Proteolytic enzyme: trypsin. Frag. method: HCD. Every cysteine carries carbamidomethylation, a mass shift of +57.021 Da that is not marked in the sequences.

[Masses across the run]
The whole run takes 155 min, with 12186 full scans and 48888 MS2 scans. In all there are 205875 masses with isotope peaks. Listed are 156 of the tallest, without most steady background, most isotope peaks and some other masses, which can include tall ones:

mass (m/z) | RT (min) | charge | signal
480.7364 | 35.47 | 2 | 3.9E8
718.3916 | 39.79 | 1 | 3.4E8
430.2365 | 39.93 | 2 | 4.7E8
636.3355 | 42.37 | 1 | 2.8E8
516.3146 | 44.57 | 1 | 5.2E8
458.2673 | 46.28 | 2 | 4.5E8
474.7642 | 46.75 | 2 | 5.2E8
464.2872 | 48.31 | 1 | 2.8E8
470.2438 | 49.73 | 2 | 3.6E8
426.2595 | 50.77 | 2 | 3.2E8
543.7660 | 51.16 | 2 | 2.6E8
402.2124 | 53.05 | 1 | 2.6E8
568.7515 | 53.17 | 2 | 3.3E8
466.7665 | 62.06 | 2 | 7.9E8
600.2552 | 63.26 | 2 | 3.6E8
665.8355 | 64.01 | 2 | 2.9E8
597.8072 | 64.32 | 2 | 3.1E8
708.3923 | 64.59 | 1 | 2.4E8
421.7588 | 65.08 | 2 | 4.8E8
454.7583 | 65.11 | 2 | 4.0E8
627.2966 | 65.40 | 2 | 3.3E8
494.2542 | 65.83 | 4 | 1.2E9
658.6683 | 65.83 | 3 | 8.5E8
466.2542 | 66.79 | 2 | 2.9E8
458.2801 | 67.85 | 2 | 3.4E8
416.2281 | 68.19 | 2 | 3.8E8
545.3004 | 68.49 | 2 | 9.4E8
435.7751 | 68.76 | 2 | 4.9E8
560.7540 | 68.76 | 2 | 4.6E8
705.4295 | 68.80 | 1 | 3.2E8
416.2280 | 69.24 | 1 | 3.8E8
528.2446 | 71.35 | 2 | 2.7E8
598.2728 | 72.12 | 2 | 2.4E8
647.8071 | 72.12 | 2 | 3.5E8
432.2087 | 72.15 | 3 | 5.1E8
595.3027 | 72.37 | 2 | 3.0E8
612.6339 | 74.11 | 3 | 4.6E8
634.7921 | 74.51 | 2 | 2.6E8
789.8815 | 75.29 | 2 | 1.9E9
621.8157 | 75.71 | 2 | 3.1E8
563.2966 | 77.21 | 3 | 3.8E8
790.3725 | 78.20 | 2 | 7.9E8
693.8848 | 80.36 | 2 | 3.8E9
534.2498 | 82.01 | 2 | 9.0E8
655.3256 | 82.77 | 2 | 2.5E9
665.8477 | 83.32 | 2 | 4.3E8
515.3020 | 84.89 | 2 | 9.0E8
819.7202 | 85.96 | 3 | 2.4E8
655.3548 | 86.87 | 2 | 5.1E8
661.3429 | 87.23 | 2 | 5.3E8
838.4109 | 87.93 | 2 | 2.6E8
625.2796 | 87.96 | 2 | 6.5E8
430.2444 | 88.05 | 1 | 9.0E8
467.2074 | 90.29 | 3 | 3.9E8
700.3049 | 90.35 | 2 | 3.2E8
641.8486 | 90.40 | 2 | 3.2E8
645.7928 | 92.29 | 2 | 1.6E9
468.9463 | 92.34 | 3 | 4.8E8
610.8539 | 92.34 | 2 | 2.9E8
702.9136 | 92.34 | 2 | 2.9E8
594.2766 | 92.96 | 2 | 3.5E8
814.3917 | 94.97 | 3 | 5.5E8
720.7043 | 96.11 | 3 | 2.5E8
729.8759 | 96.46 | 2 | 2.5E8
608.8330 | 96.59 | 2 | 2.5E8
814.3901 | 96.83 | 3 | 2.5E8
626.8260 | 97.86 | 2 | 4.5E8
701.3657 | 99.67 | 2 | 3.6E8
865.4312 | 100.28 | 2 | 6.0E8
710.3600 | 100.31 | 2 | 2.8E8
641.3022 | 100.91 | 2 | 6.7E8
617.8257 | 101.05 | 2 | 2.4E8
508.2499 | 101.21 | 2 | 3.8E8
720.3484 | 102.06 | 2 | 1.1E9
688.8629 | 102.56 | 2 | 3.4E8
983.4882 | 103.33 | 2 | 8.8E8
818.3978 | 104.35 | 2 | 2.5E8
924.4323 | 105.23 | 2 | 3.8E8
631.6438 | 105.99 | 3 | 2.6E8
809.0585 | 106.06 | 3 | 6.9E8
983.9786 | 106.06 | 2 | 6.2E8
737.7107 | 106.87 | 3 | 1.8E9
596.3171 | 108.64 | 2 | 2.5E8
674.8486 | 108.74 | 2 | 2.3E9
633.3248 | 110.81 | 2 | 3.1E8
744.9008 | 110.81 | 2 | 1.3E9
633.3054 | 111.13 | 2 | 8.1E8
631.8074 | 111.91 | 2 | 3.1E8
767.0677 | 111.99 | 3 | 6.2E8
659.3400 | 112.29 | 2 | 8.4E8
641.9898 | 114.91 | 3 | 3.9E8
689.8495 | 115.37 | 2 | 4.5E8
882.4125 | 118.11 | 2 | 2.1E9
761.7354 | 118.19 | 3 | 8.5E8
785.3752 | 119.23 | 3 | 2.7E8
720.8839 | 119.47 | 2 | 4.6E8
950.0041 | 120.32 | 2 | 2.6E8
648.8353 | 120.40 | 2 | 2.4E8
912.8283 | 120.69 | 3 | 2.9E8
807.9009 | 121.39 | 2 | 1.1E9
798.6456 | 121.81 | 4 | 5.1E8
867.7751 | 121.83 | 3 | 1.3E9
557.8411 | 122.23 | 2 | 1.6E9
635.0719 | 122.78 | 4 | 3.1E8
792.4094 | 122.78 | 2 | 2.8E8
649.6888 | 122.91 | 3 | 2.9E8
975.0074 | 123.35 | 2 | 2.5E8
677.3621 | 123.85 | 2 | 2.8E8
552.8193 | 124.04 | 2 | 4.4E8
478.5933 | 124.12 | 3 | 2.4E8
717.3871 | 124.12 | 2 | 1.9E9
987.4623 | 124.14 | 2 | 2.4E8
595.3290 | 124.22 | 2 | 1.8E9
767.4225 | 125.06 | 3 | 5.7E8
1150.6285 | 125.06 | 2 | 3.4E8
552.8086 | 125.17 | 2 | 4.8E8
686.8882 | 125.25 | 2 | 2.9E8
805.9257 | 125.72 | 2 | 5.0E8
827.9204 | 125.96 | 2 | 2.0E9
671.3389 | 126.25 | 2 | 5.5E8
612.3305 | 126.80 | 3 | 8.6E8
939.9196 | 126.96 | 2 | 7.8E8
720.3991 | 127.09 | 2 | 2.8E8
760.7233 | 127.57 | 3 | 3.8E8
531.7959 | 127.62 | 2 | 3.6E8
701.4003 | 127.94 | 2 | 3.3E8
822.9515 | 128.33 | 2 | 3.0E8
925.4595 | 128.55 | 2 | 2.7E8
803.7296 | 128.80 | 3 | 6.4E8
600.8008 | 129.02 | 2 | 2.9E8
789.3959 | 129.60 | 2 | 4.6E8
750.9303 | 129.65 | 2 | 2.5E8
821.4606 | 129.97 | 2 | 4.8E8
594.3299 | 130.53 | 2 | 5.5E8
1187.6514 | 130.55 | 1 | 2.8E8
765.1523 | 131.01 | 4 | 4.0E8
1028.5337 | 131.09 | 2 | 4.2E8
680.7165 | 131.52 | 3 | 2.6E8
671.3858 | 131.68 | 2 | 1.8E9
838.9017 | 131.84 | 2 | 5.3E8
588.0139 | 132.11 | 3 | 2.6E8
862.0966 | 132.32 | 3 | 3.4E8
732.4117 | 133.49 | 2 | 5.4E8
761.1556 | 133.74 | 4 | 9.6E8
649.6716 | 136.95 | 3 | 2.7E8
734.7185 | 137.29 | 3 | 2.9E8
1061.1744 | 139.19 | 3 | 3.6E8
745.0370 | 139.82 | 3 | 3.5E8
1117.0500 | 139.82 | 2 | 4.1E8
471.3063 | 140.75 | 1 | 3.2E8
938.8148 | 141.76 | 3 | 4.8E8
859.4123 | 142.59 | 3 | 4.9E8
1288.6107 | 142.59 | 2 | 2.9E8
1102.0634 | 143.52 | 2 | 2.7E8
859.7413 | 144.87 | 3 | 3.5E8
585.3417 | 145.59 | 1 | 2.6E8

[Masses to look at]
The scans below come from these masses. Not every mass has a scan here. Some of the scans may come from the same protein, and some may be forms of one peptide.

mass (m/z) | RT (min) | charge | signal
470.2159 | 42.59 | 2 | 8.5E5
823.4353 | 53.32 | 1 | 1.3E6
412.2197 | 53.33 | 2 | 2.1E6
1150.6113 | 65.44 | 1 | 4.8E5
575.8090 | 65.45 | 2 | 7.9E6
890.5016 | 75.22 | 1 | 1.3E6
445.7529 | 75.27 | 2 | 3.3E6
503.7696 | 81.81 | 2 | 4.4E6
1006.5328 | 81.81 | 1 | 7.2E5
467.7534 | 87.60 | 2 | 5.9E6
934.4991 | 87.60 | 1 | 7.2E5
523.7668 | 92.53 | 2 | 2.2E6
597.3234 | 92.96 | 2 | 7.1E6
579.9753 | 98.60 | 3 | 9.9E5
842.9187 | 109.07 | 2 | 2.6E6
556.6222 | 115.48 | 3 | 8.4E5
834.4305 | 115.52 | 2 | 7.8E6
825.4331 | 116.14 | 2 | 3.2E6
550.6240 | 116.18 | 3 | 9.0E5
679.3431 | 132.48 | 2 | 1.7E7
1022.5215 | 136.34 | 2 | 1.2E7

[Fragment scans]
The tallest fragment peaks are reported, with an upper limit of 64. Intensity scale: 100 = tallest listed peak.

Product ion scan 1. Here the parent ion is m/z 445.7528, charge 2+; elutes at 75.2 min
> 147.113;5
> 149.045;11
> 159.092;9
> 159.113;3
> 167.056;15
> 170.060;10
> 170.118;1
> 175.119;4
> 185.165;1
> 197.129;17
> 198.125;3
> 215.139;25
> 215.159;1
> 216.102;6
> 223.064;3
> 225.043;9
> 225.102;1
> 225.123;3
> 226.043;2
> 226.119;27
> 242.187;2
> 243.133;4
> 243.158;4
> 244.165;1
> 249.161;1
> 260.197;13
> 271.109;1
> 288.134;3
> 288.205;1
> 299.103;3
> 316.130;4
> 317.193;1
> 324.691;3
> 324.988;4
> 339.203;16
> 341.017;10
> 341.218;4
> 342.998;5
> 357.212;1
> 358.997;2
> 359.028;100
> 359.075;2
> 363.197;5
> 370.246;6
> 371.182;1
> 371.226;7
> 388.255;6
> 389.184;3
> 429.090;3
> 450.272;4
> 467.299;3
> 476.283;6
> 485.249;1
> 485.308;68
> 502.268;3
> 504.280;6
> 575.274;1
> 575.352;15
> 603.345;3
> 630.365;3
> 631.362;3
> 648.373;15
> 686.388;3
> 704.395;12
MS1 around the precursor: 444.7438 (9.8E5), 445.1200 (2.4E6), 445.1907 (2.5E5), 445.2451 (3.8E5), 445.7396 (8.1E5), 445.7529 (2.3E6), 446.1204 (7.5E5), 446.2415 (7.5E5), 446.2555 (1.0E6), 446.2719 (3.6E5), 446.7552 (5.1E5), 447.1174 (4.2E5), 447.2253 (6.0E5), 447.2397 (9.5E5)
ID: ELYPQLK, confident
Protein: ATP-dependent DNA helicase RecG (recG, Q6MKR1)
Fragment assignments: 485.31 [y4]; 215.14 [a2]; 339.20 [int PQL]; 648.37 [y5]; 260.20 [y2]; 371.23 [y3-17]; 388.26 [y3]; 370.25 [y3-18]; 147.11 [y1]; 243.16 [y4^2+]; 243.13 [b2]; 225.12 [b2-18]; 389.18 [int YPQ]; 502.27 [int LYPQ]; 324.69 [y5^2+]; 467.30 [y4-18]; 242.19 [y2-18]
Probably mixed in: WEVITSR [z=2] - 175.12 [y1]; 316.13 [b2]; 363.20 [y3]; 476.28 [y4]; 575.35 [y5]; 704.40 [y6]

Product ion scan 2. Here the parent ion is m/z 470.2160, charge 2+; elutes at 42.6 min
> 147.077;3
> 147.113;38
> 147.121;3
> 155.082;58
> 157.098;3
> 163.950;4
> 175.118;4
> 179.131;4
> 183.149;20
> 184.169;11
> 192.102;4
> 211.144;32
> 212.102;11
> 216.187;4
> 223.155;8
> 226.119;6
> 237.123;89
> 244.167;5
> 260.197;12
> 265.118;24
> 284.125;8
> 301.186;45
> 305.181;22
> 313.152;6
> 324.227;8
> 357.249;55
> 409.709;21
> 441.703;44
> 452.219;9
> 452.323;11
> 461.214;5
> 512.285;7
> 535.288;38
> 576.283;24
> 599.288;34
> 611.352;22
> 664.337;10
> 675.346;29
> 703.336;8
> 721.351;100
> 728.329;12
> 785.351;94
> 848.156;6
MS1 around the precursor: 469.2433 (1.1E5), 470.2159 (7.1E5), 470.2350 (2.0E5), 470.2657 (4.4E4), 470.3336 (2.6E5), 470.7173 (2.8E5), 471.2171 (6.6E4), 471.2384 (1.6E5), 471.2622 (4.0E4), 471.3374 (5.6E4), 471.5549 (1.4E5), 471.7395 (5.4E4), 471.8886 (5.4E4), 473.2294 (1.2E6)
ID: GPGEFM(ox)GTK, confident
Protein: ATP-dependent DNA helicase RecG (recG, Q6MKR1)
Fragment assignments: 721.35 [y7-64]; 785.35 [y7]; 155.08 [b2]; 441.70 [y8^2+]; 535.29 [y5-64]; 147.11 [y1]; 599.29 [y5]; 305.18 [y3]; 409.71 [y8-64^2+]; 728.33 [y6]; 212.10 [b3]; 452.22 [y4]; 284.13 [int PGE]; 461.21 [parent-18^2+]

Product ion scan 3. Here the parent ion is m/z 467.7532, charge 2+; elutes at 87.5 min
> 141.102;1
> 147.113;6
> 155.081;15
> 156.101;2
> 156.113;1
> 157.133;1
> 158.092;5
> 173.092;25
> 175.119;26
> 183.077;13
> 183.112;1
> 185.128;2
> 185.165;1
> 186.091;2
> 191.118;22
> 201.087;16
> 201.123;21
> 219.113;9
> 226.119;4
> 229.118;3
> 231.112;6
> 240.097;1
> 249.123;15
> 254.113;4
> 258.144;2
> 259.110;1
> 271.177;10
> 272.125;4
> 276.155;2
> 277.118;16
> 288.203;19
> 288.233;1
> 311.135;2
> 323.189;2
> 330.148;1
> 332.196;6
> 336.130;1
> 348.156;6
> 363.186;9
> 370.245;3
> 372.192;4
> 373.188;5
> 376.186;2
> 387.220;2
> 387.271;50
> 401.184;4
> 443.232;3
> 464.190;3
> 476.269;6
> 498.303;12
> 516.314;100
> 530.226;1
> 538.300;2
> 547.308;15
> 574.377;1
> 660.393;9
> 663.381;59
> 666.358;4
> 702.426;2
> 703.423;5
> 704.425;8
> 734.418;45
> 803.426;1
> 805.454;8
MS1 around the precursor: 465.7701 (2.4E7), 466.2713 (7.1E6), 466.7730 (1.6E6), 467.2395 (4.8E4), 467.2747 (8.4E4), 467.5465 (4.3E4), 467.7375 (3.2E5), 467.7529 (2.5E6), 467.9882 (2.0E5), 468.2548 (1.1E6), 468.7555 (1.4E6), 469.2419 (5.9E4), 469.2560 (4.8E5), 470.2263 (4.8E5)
ID: EAAFEVLR, confident
Protein: ATP-dependent DNA helicase RecG (recG, Q6MKR1)
Fragment assignments: 516.31 [y4]; 663.38 [y5]; 387.27 [y3]; 734.42 [y6]; 175.12 [y1]; 173.09 [a2]; 191.12 [int AF-28]; 201.12 [int EV-28]; 288.20 [y2]; 277.12 [int FE]; 201.09 [b2]; 249.12 [int FE-28]; 183.08 [b2-18]; 498.30 [y4-18]; 271.18 [y2-17]; 219.11 [int AF]; 805.45 [y7]; 348.16 [int AFE]; 332.20 [y5^2+]; 158.09 [y1-17]; 401.18 [b4-18]; 254.11 [b3-18]; 272.13 [b3]; 370.25 [y3-17]; 229.12 [int EV]; 376.19 [int FEV]; 323.19 [y5-18^2+]; 530.23 [b5-18]; 259.11 [int FE-18]

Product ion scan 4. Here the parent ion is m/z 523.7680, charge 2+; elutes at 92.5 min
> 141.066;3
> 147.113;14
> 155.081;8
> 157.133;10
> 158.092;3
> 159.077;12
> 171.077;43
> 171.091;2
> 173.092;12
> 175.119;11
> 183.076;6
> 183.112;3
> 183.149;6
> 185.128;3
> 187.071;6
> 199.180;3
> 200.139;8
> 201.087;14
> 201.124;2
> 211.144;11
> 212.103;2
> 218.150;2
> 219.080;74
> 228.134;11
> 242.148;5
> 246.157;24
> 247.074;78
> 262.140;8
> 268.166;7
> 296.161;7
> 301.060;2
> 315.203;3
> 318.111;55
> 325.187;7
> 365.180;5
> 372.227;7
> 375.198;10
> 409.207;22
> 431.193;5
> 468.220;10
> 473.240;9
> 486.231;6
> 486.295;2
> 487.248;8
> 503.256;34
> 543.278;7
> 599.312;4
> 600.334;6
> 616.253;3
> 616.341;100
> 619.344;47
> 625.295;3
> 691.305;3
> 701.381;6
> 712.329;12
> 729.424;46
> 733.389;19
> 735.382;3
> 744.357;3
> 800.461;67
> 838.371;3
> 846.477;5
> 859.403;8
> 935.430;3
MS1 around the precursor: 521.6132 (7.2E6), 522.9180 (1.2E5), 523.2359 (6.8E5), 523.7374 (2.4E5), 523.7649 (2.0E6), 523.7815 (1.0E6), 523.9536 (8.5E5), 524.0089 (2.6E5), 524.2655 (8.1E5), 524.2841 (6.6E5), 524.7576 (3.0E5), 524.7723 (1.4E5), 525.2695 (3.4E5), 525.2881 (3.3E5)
ID: DMAILQEAR, confident
Protein: ATP-dependent DNA helicase RecG (recG, Q6MKR1)
Fragment assignments: 616.34 [y5]; 247.07 [b2]; 219.08 [a2]; 800.46 [y7]; 318.11 [b3]; 729.42 [y6]; 503.26 [y4]; 246.16 [y2]; 175.12 [y1]; 157.13 [int AI-28]; 375.20 [y3]; 486.23 [y4-17]; 242.15 [int LQ]; 431.19 [b4]; 599.31 [y5-17]; 185.13 [int AI]; 158.09 [y1-17]
Probably mixed in: EAINPLFDK [z=2] - 147.11 [y1]; 201.09 [b2]; 262.14 [y2]; 409.21 [y3]; 619.34 [y5]; 733.39 [y6]; 846.48 [y7]

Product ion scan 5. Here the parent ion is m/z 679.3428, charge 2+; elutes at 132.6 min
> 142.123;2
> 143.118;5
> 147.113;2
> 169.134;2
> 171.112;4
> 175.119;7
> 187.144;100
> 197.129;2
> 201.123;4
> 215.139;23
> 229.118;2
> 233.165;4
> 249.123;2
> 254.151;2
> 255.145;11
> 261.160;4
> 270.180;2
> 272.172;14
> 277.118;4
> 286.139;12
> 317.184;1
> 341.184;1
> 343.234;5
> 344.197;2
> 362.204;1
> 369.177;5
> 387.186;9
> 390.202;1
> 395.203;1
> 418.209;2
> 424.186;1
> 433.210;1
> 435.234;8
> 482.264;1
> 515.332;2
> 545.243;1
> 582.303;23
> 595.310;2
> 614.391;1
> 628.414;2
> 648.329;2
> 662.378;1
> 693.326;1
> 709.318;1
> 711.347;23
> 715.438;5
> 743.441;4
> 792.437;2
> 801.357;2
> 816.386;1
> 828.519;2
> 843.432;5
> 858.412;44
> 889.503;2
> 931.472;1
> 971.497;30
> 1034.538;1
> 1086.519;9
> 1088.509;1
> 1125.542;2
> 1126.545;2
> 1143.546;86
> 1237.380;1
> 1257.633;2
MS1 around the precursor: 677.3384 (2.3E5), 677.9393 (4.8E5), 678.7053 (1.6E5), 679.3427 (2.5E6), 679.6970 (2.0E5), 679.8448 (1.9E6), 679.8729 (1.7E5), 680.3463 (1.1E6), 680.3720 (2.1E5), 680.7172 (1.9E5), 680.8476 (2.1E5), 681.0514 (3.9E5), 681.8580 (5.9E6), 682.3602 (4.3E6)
ID: TLGDLFEFYPR, tentative; else TIGDLFEFYPR, tentative
Protein: ATP-dependent DNA helicase RecG (recG, Q6MKR1)
Fragment assignments (best match): 187.14 [a2]; 1143.55 [y9]; 858.41 [y6]; 971.50 [y7]; 711.35 [y5]; 582.30 [y4]; 215.14 [b2]; 272.17 [y2]; 286.14 [int LGD]; 255.15 [y2-17]; 387.19 [b4]; 1086.52 [b9]; 435.23 [y3]; 175.12 [y1]; 369.18 [b4-18]; 143.12 [int LG-28]; 201.12 [int DL-28]; 233.17 [int LF-28]; 171.11 [int LG]; 261.16 [int LF]; 277.12 [int FE]; 254.15 [b3-18]; 249.12 [int FE-28]; 418.21 [y3-17]; 1126.55 [y9-18 M+1]; 229.12 [int DL]; 197.13 [b2-18]; 1125.54 [y9-18]; 433.21 [int GDLF]; 424.19 [int FEF]; 482.26 [b5-18]; 390.20 [int LFE]

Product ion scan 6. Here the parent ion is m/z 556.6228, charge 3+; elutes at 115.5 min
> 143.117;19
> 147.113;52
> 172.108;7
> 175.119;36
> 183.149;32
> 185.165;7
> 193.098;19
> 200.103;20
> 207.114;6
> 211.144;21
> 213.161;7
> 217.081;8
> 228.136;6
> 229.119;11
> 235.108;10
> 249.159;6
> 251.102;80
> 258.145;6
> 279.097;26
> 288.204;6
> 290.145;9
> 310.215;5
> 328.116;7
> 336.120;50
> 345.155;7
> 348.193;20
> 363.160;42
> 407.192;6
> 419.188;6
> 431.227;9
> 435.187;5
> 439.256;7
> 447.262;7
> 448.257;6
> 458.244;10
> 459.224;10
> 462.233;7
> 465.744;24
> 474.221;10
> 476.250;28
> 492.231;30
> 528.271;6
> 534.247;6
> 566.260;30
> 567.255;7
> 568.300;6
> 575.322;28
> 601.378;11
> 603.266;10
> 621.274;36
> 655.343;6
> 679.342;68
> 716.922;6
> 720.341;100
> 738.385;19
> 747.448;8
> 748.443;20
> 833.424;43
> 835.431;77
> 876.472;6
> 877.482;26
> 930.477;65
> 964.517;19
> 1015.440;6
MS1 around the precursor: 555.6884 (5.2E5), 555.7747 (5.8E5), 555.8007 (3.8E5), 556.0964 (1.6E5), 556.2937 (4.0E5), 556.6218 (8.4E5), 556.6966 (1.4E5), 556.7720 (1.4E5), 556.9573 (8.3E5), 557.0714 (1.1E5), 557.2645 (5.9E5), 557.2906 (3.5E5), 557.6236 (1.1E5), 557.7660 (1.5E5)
ID: QAYIVYPLVEESEK, confident
Protein: ATP-dependent DNA helicase RecG (recG, Q6MKR1)
Fragment assignments: 720.34 [y6]; 835.43 [b7]; 930.48 [y8]; 147.11 [y1]; 833.42 [y7]; 363.16 [b3]; 621.27 [y5]; 183.15 [int PL-28]; 492.23 [y4]; 575.32 [b5]; 476.25 [b4]; 465.74 [y8^2+]; 211.14 [int PL]; 200.10 [b2]; 348.19 [int AYI]; 738.39 [b6]; 229.12 [int VE]; 235.11 [int AY]; 459.22 [b4-17]; 603.27 [y5-18]; 458.24 [b4-18]; 474.22 [y4-18]; 217.08 [int ES]; 345.16 [b3-18]; 439.26 [int PLVE]; 185.17 [int IV-28]; 213.16 [int IV]; 447.26 [int AYIV]; 172.11 [a2]; 207.11 [int AY-28]; 448.26 [a4]; 568.30 [int PLVEE]; 258.15 [y2-18]; 310.22 [int PLV]

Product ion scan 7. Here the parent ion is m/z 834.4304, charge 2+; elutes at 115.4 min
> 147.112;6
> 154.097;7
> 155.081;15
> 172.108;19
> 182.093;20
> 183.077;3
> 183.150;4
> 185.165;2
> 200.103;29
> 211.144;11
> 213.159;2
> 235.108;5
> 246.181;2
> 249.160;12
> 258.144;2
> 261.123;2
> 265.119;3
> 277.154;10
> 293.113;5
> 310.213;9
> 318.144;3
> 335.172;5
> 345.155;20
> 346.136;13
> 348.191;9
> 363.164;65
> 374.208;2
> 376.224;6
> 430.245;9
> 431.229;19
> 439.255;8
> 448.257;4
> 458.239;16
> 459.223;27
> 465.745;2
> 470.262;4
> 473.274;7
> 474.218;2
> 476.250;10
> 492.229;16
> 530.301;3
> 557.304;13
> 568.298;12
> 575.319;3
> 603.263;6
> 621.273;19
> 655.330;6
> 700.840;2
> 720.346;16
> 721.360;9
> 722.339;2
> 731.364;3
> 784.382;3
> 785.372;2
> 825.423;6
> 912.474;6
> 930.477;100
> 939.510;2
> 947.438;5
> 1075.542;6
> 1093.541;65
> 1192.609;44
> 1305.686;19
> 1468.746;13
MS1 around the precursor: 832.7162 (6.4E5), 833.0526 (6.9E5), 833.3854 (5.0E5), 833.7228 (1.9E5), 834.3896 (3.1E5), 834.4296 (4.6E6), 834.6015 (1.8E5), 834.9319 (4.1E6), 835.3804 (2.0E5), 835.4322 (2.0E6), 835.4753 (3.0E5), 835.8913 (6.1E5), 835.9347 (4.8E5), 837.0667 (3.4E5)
Same neutral mass as scan 6, at another charge and at about the same time. Recurring here: that scan's b4, b5, y1, y4, y5, y6, y8 and y8^2+.
ID: QAYIVYPLVEESEK, confident
Protein: ATP-dependent DNA helicase RecG (recG, Q6MKR1)
Fragment assignments: 930.48 [y8]; 363.16 [b3]; 1093.54 [y9]; 1192.61 [y10]; 200.10 [b2]; 459.22 [b4-17]; 345.16 [b3-18]; 182.09 [b2-18]; 621.27 [y5]; 172.11 [a2]; 458.24 [b4-18]; 720.35 [y6]; 492.23 [y4]; 346.14 [b3-17]; 1468.75 [y12]; 557.30 [b5-18]; 249.16 [int YI-28]; 568.30 [int PLVEE]; 211.14 [int PL]; 476.25 [b4]; 277.15 [int YI]; 310.21 [int PLV]; 348.19 [int AYI]; 721.36 [b6-17]; 439.26 [int PLVE]; 473.27 [int IVYP]; 376.22 [int YIV]; 147.11 [y1]; 912.47 [y8-18]; 603.26 [y5-18]; 825.42 [parent-18^2+]; 655.33 [int PLVEES]; 235.11 [int AY]; 335.17 [a3]; 183.15 [int PL-28]; 448.26 [a4]; 183.08 [b2-17]; 575.32 [b5]; 474.22 [y4-18]; 374.21 [int YPL]; 185.17 [int IV-28]; 465.75 [y8^2+]; 213.16 [int IV]; 258.14 [y2-18]; 261.12 [int YP]

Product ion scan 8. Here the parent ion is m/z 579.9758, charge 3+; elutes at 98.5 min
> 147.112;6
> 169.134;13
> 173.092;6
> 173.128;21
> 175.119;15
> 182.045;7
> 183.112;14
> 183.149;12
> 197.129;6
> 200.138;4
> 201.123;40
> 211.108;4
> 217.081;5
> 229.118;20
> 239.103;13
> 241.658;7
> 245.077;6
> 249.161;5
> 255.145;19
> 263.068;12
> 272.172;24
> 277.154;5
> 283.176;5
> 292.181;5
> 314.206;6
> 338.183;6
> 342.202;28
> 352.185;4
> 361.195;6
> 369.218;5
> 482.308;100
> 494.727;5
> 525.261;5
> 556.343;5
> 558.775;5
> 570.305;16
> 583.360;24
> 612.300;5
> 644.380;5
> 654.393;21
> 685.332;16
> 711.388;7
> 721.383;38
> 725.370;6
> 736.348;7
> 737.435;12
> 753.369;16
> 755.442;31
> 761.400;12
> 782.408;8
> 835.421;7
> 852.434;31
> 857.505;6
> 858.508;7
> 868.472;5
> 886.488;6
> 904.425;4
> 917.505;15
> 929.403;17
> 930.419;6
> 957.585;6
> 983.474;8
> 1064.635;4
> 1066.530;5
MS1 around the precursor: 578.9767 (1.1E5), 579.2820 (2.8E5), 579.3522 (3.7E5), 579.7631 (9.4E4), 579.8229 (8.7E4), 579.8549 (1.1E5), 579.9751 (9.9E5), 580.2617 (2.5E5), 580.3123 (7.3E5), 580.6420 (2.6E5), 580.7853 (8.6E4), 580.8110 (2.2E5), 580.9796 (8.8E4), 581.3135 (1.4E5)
ID: GNSPHFLVMTATPIPR, confident
Protein: ATP-dependent DNA helicase RecG (recG, Q6MKR1)
Fragment assignments: 482.31 [y4]; 755.44 [y7]; 852.43 [b8]; 583.36 [y5]; 272.17 [y2]; 654.39 [y6]; 255.15 [y2-17]; 753.37 [b7]; 175.12 [y1]; 737.44 [y7-18]; 782.41 [b15^2+]; 983.47 [b9]; 241.66 [y4^2+]; 736.35 [b7-17]; 886.49 [y8]; 725.37 [b14-17^2+]; 173.09 [int TA]; 868.47 [y8-18]; 292.18 [y5^2+]; 283.18 [y5-18^2+]; 369.22 [y7-18^2+]

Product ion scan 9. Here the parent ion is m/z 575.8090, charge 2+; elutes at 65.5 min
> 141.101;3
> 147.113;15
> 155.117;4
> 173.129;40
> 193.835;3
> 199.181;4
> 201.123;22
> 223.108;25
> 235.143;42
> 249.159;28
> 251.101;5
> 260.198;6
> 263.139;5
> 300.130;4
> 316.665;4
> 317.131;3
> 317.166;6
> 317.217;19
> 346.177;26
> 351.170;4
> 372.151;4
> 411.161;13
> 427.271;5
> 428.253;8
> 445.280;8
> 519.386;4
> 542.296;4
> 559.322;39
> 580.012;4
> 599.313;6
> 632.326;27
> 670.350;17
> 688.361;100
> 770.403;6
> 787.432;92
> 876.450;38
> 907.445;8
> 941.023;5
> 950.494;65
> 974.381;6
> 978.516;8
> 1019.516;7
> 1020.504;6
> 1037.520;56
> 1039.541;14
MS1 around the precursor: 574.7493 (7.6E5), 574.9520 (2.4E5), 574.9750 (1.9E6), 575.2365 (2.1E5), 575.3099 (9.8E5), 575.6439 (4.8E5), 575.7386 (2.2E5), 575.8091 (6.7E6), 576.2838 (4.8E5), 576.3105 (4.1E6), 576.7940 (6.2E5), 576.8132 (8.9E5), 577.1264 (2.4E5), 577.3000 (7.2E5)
ID: LSYVENQGLK, confident
Protein: ATP-dependent DNA helicase RecG (recG, Q6MKR1)
Fragment assignments: 688.36 [y6]; 787.43 [y7]; 950.49 [y8]; 1037.52 [y9]; 235.14 [int YV-28]; 173.13 [a2]; 559.32 [y5]; 346.18 [b3-18]; 223.11 [int SY-28]; 201.12 [b2]; 317.22 [y3]; 670.35 [y6-18]; 147.11 [y1]; 428.25 [y4-17]; 445.28 [y4]; 1019.52 [y9-18]; 1020.50 [y9-17]; 770.40 [y7-17]; 260.20 [y2]; 263.14 [int YV]; 251.10 [int SY]; 300.13 [int NQG]; 372.15 [int ENQ]; 542.30 [y5-17]

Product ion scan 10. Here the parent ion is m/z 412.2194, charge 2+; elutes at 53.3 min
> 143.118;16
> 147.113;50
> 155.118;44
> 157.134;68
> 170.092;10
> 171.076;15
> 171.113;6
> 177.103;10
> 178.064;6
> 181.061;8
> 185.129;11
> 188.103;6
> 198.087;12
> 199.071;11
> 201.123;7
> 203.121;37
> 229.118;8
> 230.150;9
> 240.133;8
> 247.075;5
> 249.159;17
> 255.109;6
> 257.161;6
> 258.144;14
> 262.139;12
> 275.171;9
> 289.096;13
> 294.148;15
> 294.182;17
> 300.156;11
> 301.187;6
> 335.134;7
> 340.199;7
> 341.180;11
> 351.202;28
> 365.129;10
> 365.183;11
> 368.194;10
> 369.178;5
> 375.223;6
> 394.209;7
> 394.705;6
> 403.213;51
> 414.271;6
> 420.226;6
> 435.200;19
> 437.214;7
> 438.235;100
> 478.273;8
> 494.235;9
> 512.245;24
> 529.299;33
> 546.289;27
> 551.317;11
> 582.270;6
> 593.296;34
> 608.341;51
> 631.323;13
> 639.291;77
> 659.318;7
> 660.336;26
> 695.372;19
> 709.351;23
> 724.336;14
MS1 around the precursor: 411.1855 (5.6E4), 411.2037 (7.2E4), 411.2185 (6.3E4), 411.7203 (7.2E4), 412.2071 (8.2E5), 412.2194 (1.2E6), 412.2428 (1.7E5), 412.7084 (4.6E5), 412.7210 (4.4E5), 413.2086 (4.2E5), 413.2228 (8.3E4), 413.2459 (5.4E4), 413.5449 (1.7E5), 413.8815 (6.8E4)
ID: QSGLSGFK, confident
Protein: ATP-dependent DNA helicase RecG (recG, Q6MKR1)
Fragment assignments: 438.24 [y4]; 608.34 [y6]; 403.21 [parent-18^2+]; 147.11 [y1]; 351.20 [y3]; 512.25 [b6-18]; 695.37 [y7]; 294.18 [y2]; 258.14 [int SGL]; 198.09 [b2-18]; 551.32 [y5]; 199.07 [b2-17]; 368.19 [b4-18]; 240.13 [int SGL-18]; 659.32 [b7-18]; 188.10 [a2]; 255.11 [b3-18]; 420.23 [y4-18]; 369.18 [b4-17]
Probably mixed in: VMDLAM(ox)K [z=2] - 294.15 [y2]; 365.18 [y3]; 478.27 [y4]; 593.30 [y5]; 724.34 [y6]

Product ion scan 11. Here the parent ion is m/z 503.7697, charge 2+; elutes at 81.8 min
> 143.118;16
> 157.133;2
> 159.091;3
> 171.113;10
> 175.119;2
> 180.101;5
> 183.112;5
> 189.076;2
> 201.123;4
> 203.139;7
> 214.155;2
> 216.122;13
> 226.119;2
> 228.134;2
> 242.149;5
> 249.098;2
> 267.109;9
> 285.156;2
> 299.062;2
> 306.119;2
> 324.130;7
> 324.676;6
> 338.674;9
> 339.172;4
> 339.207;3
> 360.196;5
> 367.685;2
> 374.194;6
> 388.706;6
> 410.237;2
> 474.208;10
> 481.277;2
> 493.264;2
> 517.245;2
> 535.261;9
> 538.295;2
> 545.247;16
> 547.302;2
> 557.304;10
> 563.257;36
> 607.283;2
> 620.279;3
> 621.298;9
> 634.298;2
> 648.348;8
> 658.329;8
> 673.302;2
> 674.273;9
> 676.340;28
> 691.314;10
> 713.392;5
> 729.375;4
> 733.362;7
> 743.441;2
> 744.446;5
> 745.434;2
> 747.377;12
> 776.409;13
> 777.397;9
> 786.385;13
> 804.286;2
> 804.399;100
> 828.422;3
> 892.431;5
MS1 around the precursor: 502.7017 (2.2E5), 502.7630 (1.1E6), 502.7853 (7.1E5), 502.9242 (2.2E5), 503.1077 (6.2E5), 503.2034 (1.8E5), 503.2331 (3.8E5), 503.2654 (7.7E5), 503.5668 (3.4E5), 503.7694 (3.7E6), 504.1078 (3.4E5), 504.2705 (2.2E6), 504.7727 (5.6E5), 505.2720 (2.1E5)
ID: EHGPAALAGIA, confident
Protein: ATP-dependent DNA helicase RecG (recG, Q6MKR1)
Fragment assignments: 804.40 [b9]; 563.26 [b6]; 676.34 [b7]; 545.25 [b6-18]; 143.12 [int GI-28]; 776.41 [a9]; 786.39 [b9-18]; 747.38 [b8]; 474.21 [b5-18]; 171.11 [int GI]; 535.26 [a6]; 338.67 [b7^2+]; 267.11 [b2]; 658.33 [b7-18]; 648.35 [a7]; 203.14 [y2]; 324.13 [b3]; 374.19 [b8^2+]; 242.15 [y3-18]; 729.38 [b8-18]; 306.12 [b3-18]; 481.28 [int PAALAG]; 226.12 [int GPA]; 249.10 [b2-18]

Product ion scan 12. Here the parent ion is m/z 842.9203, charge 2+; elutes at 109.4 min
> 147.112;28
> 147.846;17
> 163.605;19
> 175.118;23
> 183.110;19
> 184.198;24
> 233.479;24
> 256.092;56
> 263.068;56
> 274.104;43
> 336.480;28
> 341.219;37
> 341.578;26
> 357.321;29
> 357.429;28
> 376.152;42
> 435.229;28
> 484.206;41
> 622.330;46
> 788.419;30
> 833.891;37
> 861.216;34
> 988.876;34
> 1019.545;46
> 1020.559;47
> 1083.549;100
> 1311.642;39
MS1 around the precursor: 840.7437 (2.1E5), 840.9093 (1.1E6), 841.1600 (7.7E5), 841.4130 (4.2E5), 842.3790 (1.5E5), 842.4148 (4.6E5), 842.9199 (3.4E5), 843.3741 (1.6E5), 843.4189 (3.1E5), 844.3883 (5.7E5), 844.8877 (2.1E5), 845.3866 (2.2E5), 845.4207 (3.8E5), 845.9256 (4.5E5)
ID: unknown

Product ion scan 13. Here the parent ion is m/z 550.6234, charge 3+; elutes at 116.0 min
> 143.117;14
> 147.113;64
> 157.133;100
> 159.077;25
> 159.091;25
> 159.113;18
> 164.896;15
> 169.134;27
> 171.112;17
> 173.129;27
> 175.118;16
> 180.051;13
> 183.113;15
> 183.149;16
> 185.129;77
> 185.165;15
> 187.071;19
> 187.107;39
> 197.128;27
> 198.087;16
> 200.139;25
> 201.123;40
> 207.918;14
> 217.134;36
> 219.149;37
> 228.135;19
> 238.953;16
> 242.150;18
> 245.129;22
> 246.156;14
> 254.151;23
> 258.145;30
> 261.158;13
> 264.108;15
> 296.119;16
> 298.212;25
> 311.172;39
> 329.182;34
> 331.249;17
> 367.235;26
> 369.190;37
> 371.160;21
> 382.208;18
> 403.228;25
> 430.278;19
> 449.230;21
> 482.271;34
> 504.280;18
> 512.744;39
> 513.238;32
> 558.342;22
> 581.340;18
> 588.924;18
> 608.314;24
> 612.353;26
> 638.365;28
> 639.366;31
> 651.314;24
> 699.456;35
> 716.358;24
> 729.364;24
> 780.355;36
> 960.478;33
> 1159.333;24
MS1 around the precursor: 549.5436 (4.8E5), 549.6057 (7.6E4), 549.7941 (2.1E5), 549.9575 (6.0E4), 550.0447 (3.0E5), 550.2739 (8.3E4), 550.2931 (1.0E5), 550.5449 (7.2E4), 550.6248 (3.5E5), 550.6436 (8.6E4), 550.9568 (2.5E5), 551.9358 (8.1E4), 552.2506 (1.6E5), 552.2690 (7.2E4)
ID: ALLQSLPFEM(ox)TGAQK, confident
Protein: ATP-dependent DNA helicase RecG (recG, Q6MKR1)
Fragment assignments: 157.13 [a2]; 185.13 [b2]; 147.11 [y1]; 512.74 [y9^2+]; 780.36 [y7]; 329.18 [y3-17]; 960.48 [y9-64]; 258.15 [y2-17]; 298.21 [b3]; 403.23 [y4]; 651.31 [y6]; 716.36 [y7-64]; 504.28 [y5]

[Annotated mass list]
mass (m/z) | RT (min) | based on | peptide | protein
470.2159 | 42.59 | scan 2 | GPGEFM(ox)GTK | recG
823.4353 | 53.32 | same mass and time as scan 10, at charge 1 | QSGLSGFK | recG
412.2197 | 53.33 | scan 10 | QSGLSGFK | recG
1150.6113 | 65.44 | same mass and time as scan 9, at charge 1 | LSYVENQGLK | recG
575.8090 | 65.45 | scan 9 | LSYVENQGLK | recG
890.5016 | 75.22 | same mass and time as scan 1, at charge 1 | ELYPQLK | recG
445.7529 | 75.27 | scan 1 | ELYPQLK | recG
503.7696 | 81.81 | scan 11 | EHGPAALAGIA | recG
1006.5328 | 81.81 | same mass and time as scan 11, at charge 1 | EHGPAALAGIA | recG
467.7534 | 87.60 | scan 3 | EAAFEVLR | recG
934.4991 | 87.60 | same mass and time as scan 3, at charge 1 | EAAFEVLR | recG
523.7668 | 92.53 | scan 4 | DMAILQEAR | recG
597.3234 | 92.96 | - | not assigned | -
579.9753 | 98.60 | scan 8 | GNSPHFLVMTATPIPR | recG
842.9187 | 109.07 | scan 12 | not assigned | -
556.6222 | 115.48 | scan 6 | QAYIVYPLVEESEK | recG
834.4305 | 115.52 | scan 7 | QAYIVYPLVEESEK | recG
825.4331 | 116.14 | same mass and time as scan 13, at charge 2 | ALLQSLPFEM(ox)TGAQK | recG
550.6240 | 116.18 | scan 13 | ALLQSLPFEM(ox)TGAQK | recG
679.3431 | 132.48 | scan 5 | TLGDLFEFYPR (I or L uncertain) | recG
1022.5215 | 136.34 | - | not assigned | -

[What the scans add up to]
- Scans 1, 2, 3, 4, 5, 6, 7, 8, 9, 10, 11 and 13: 11 peptides of ATP-dependent DNA helicase RecG (recG, Q6MKR1). These scans cover residues 36-46, 266-280, 420-435, 486-499, 514-520, 632-648, 655-671, 676-685 and 691-701 of its 701 residues.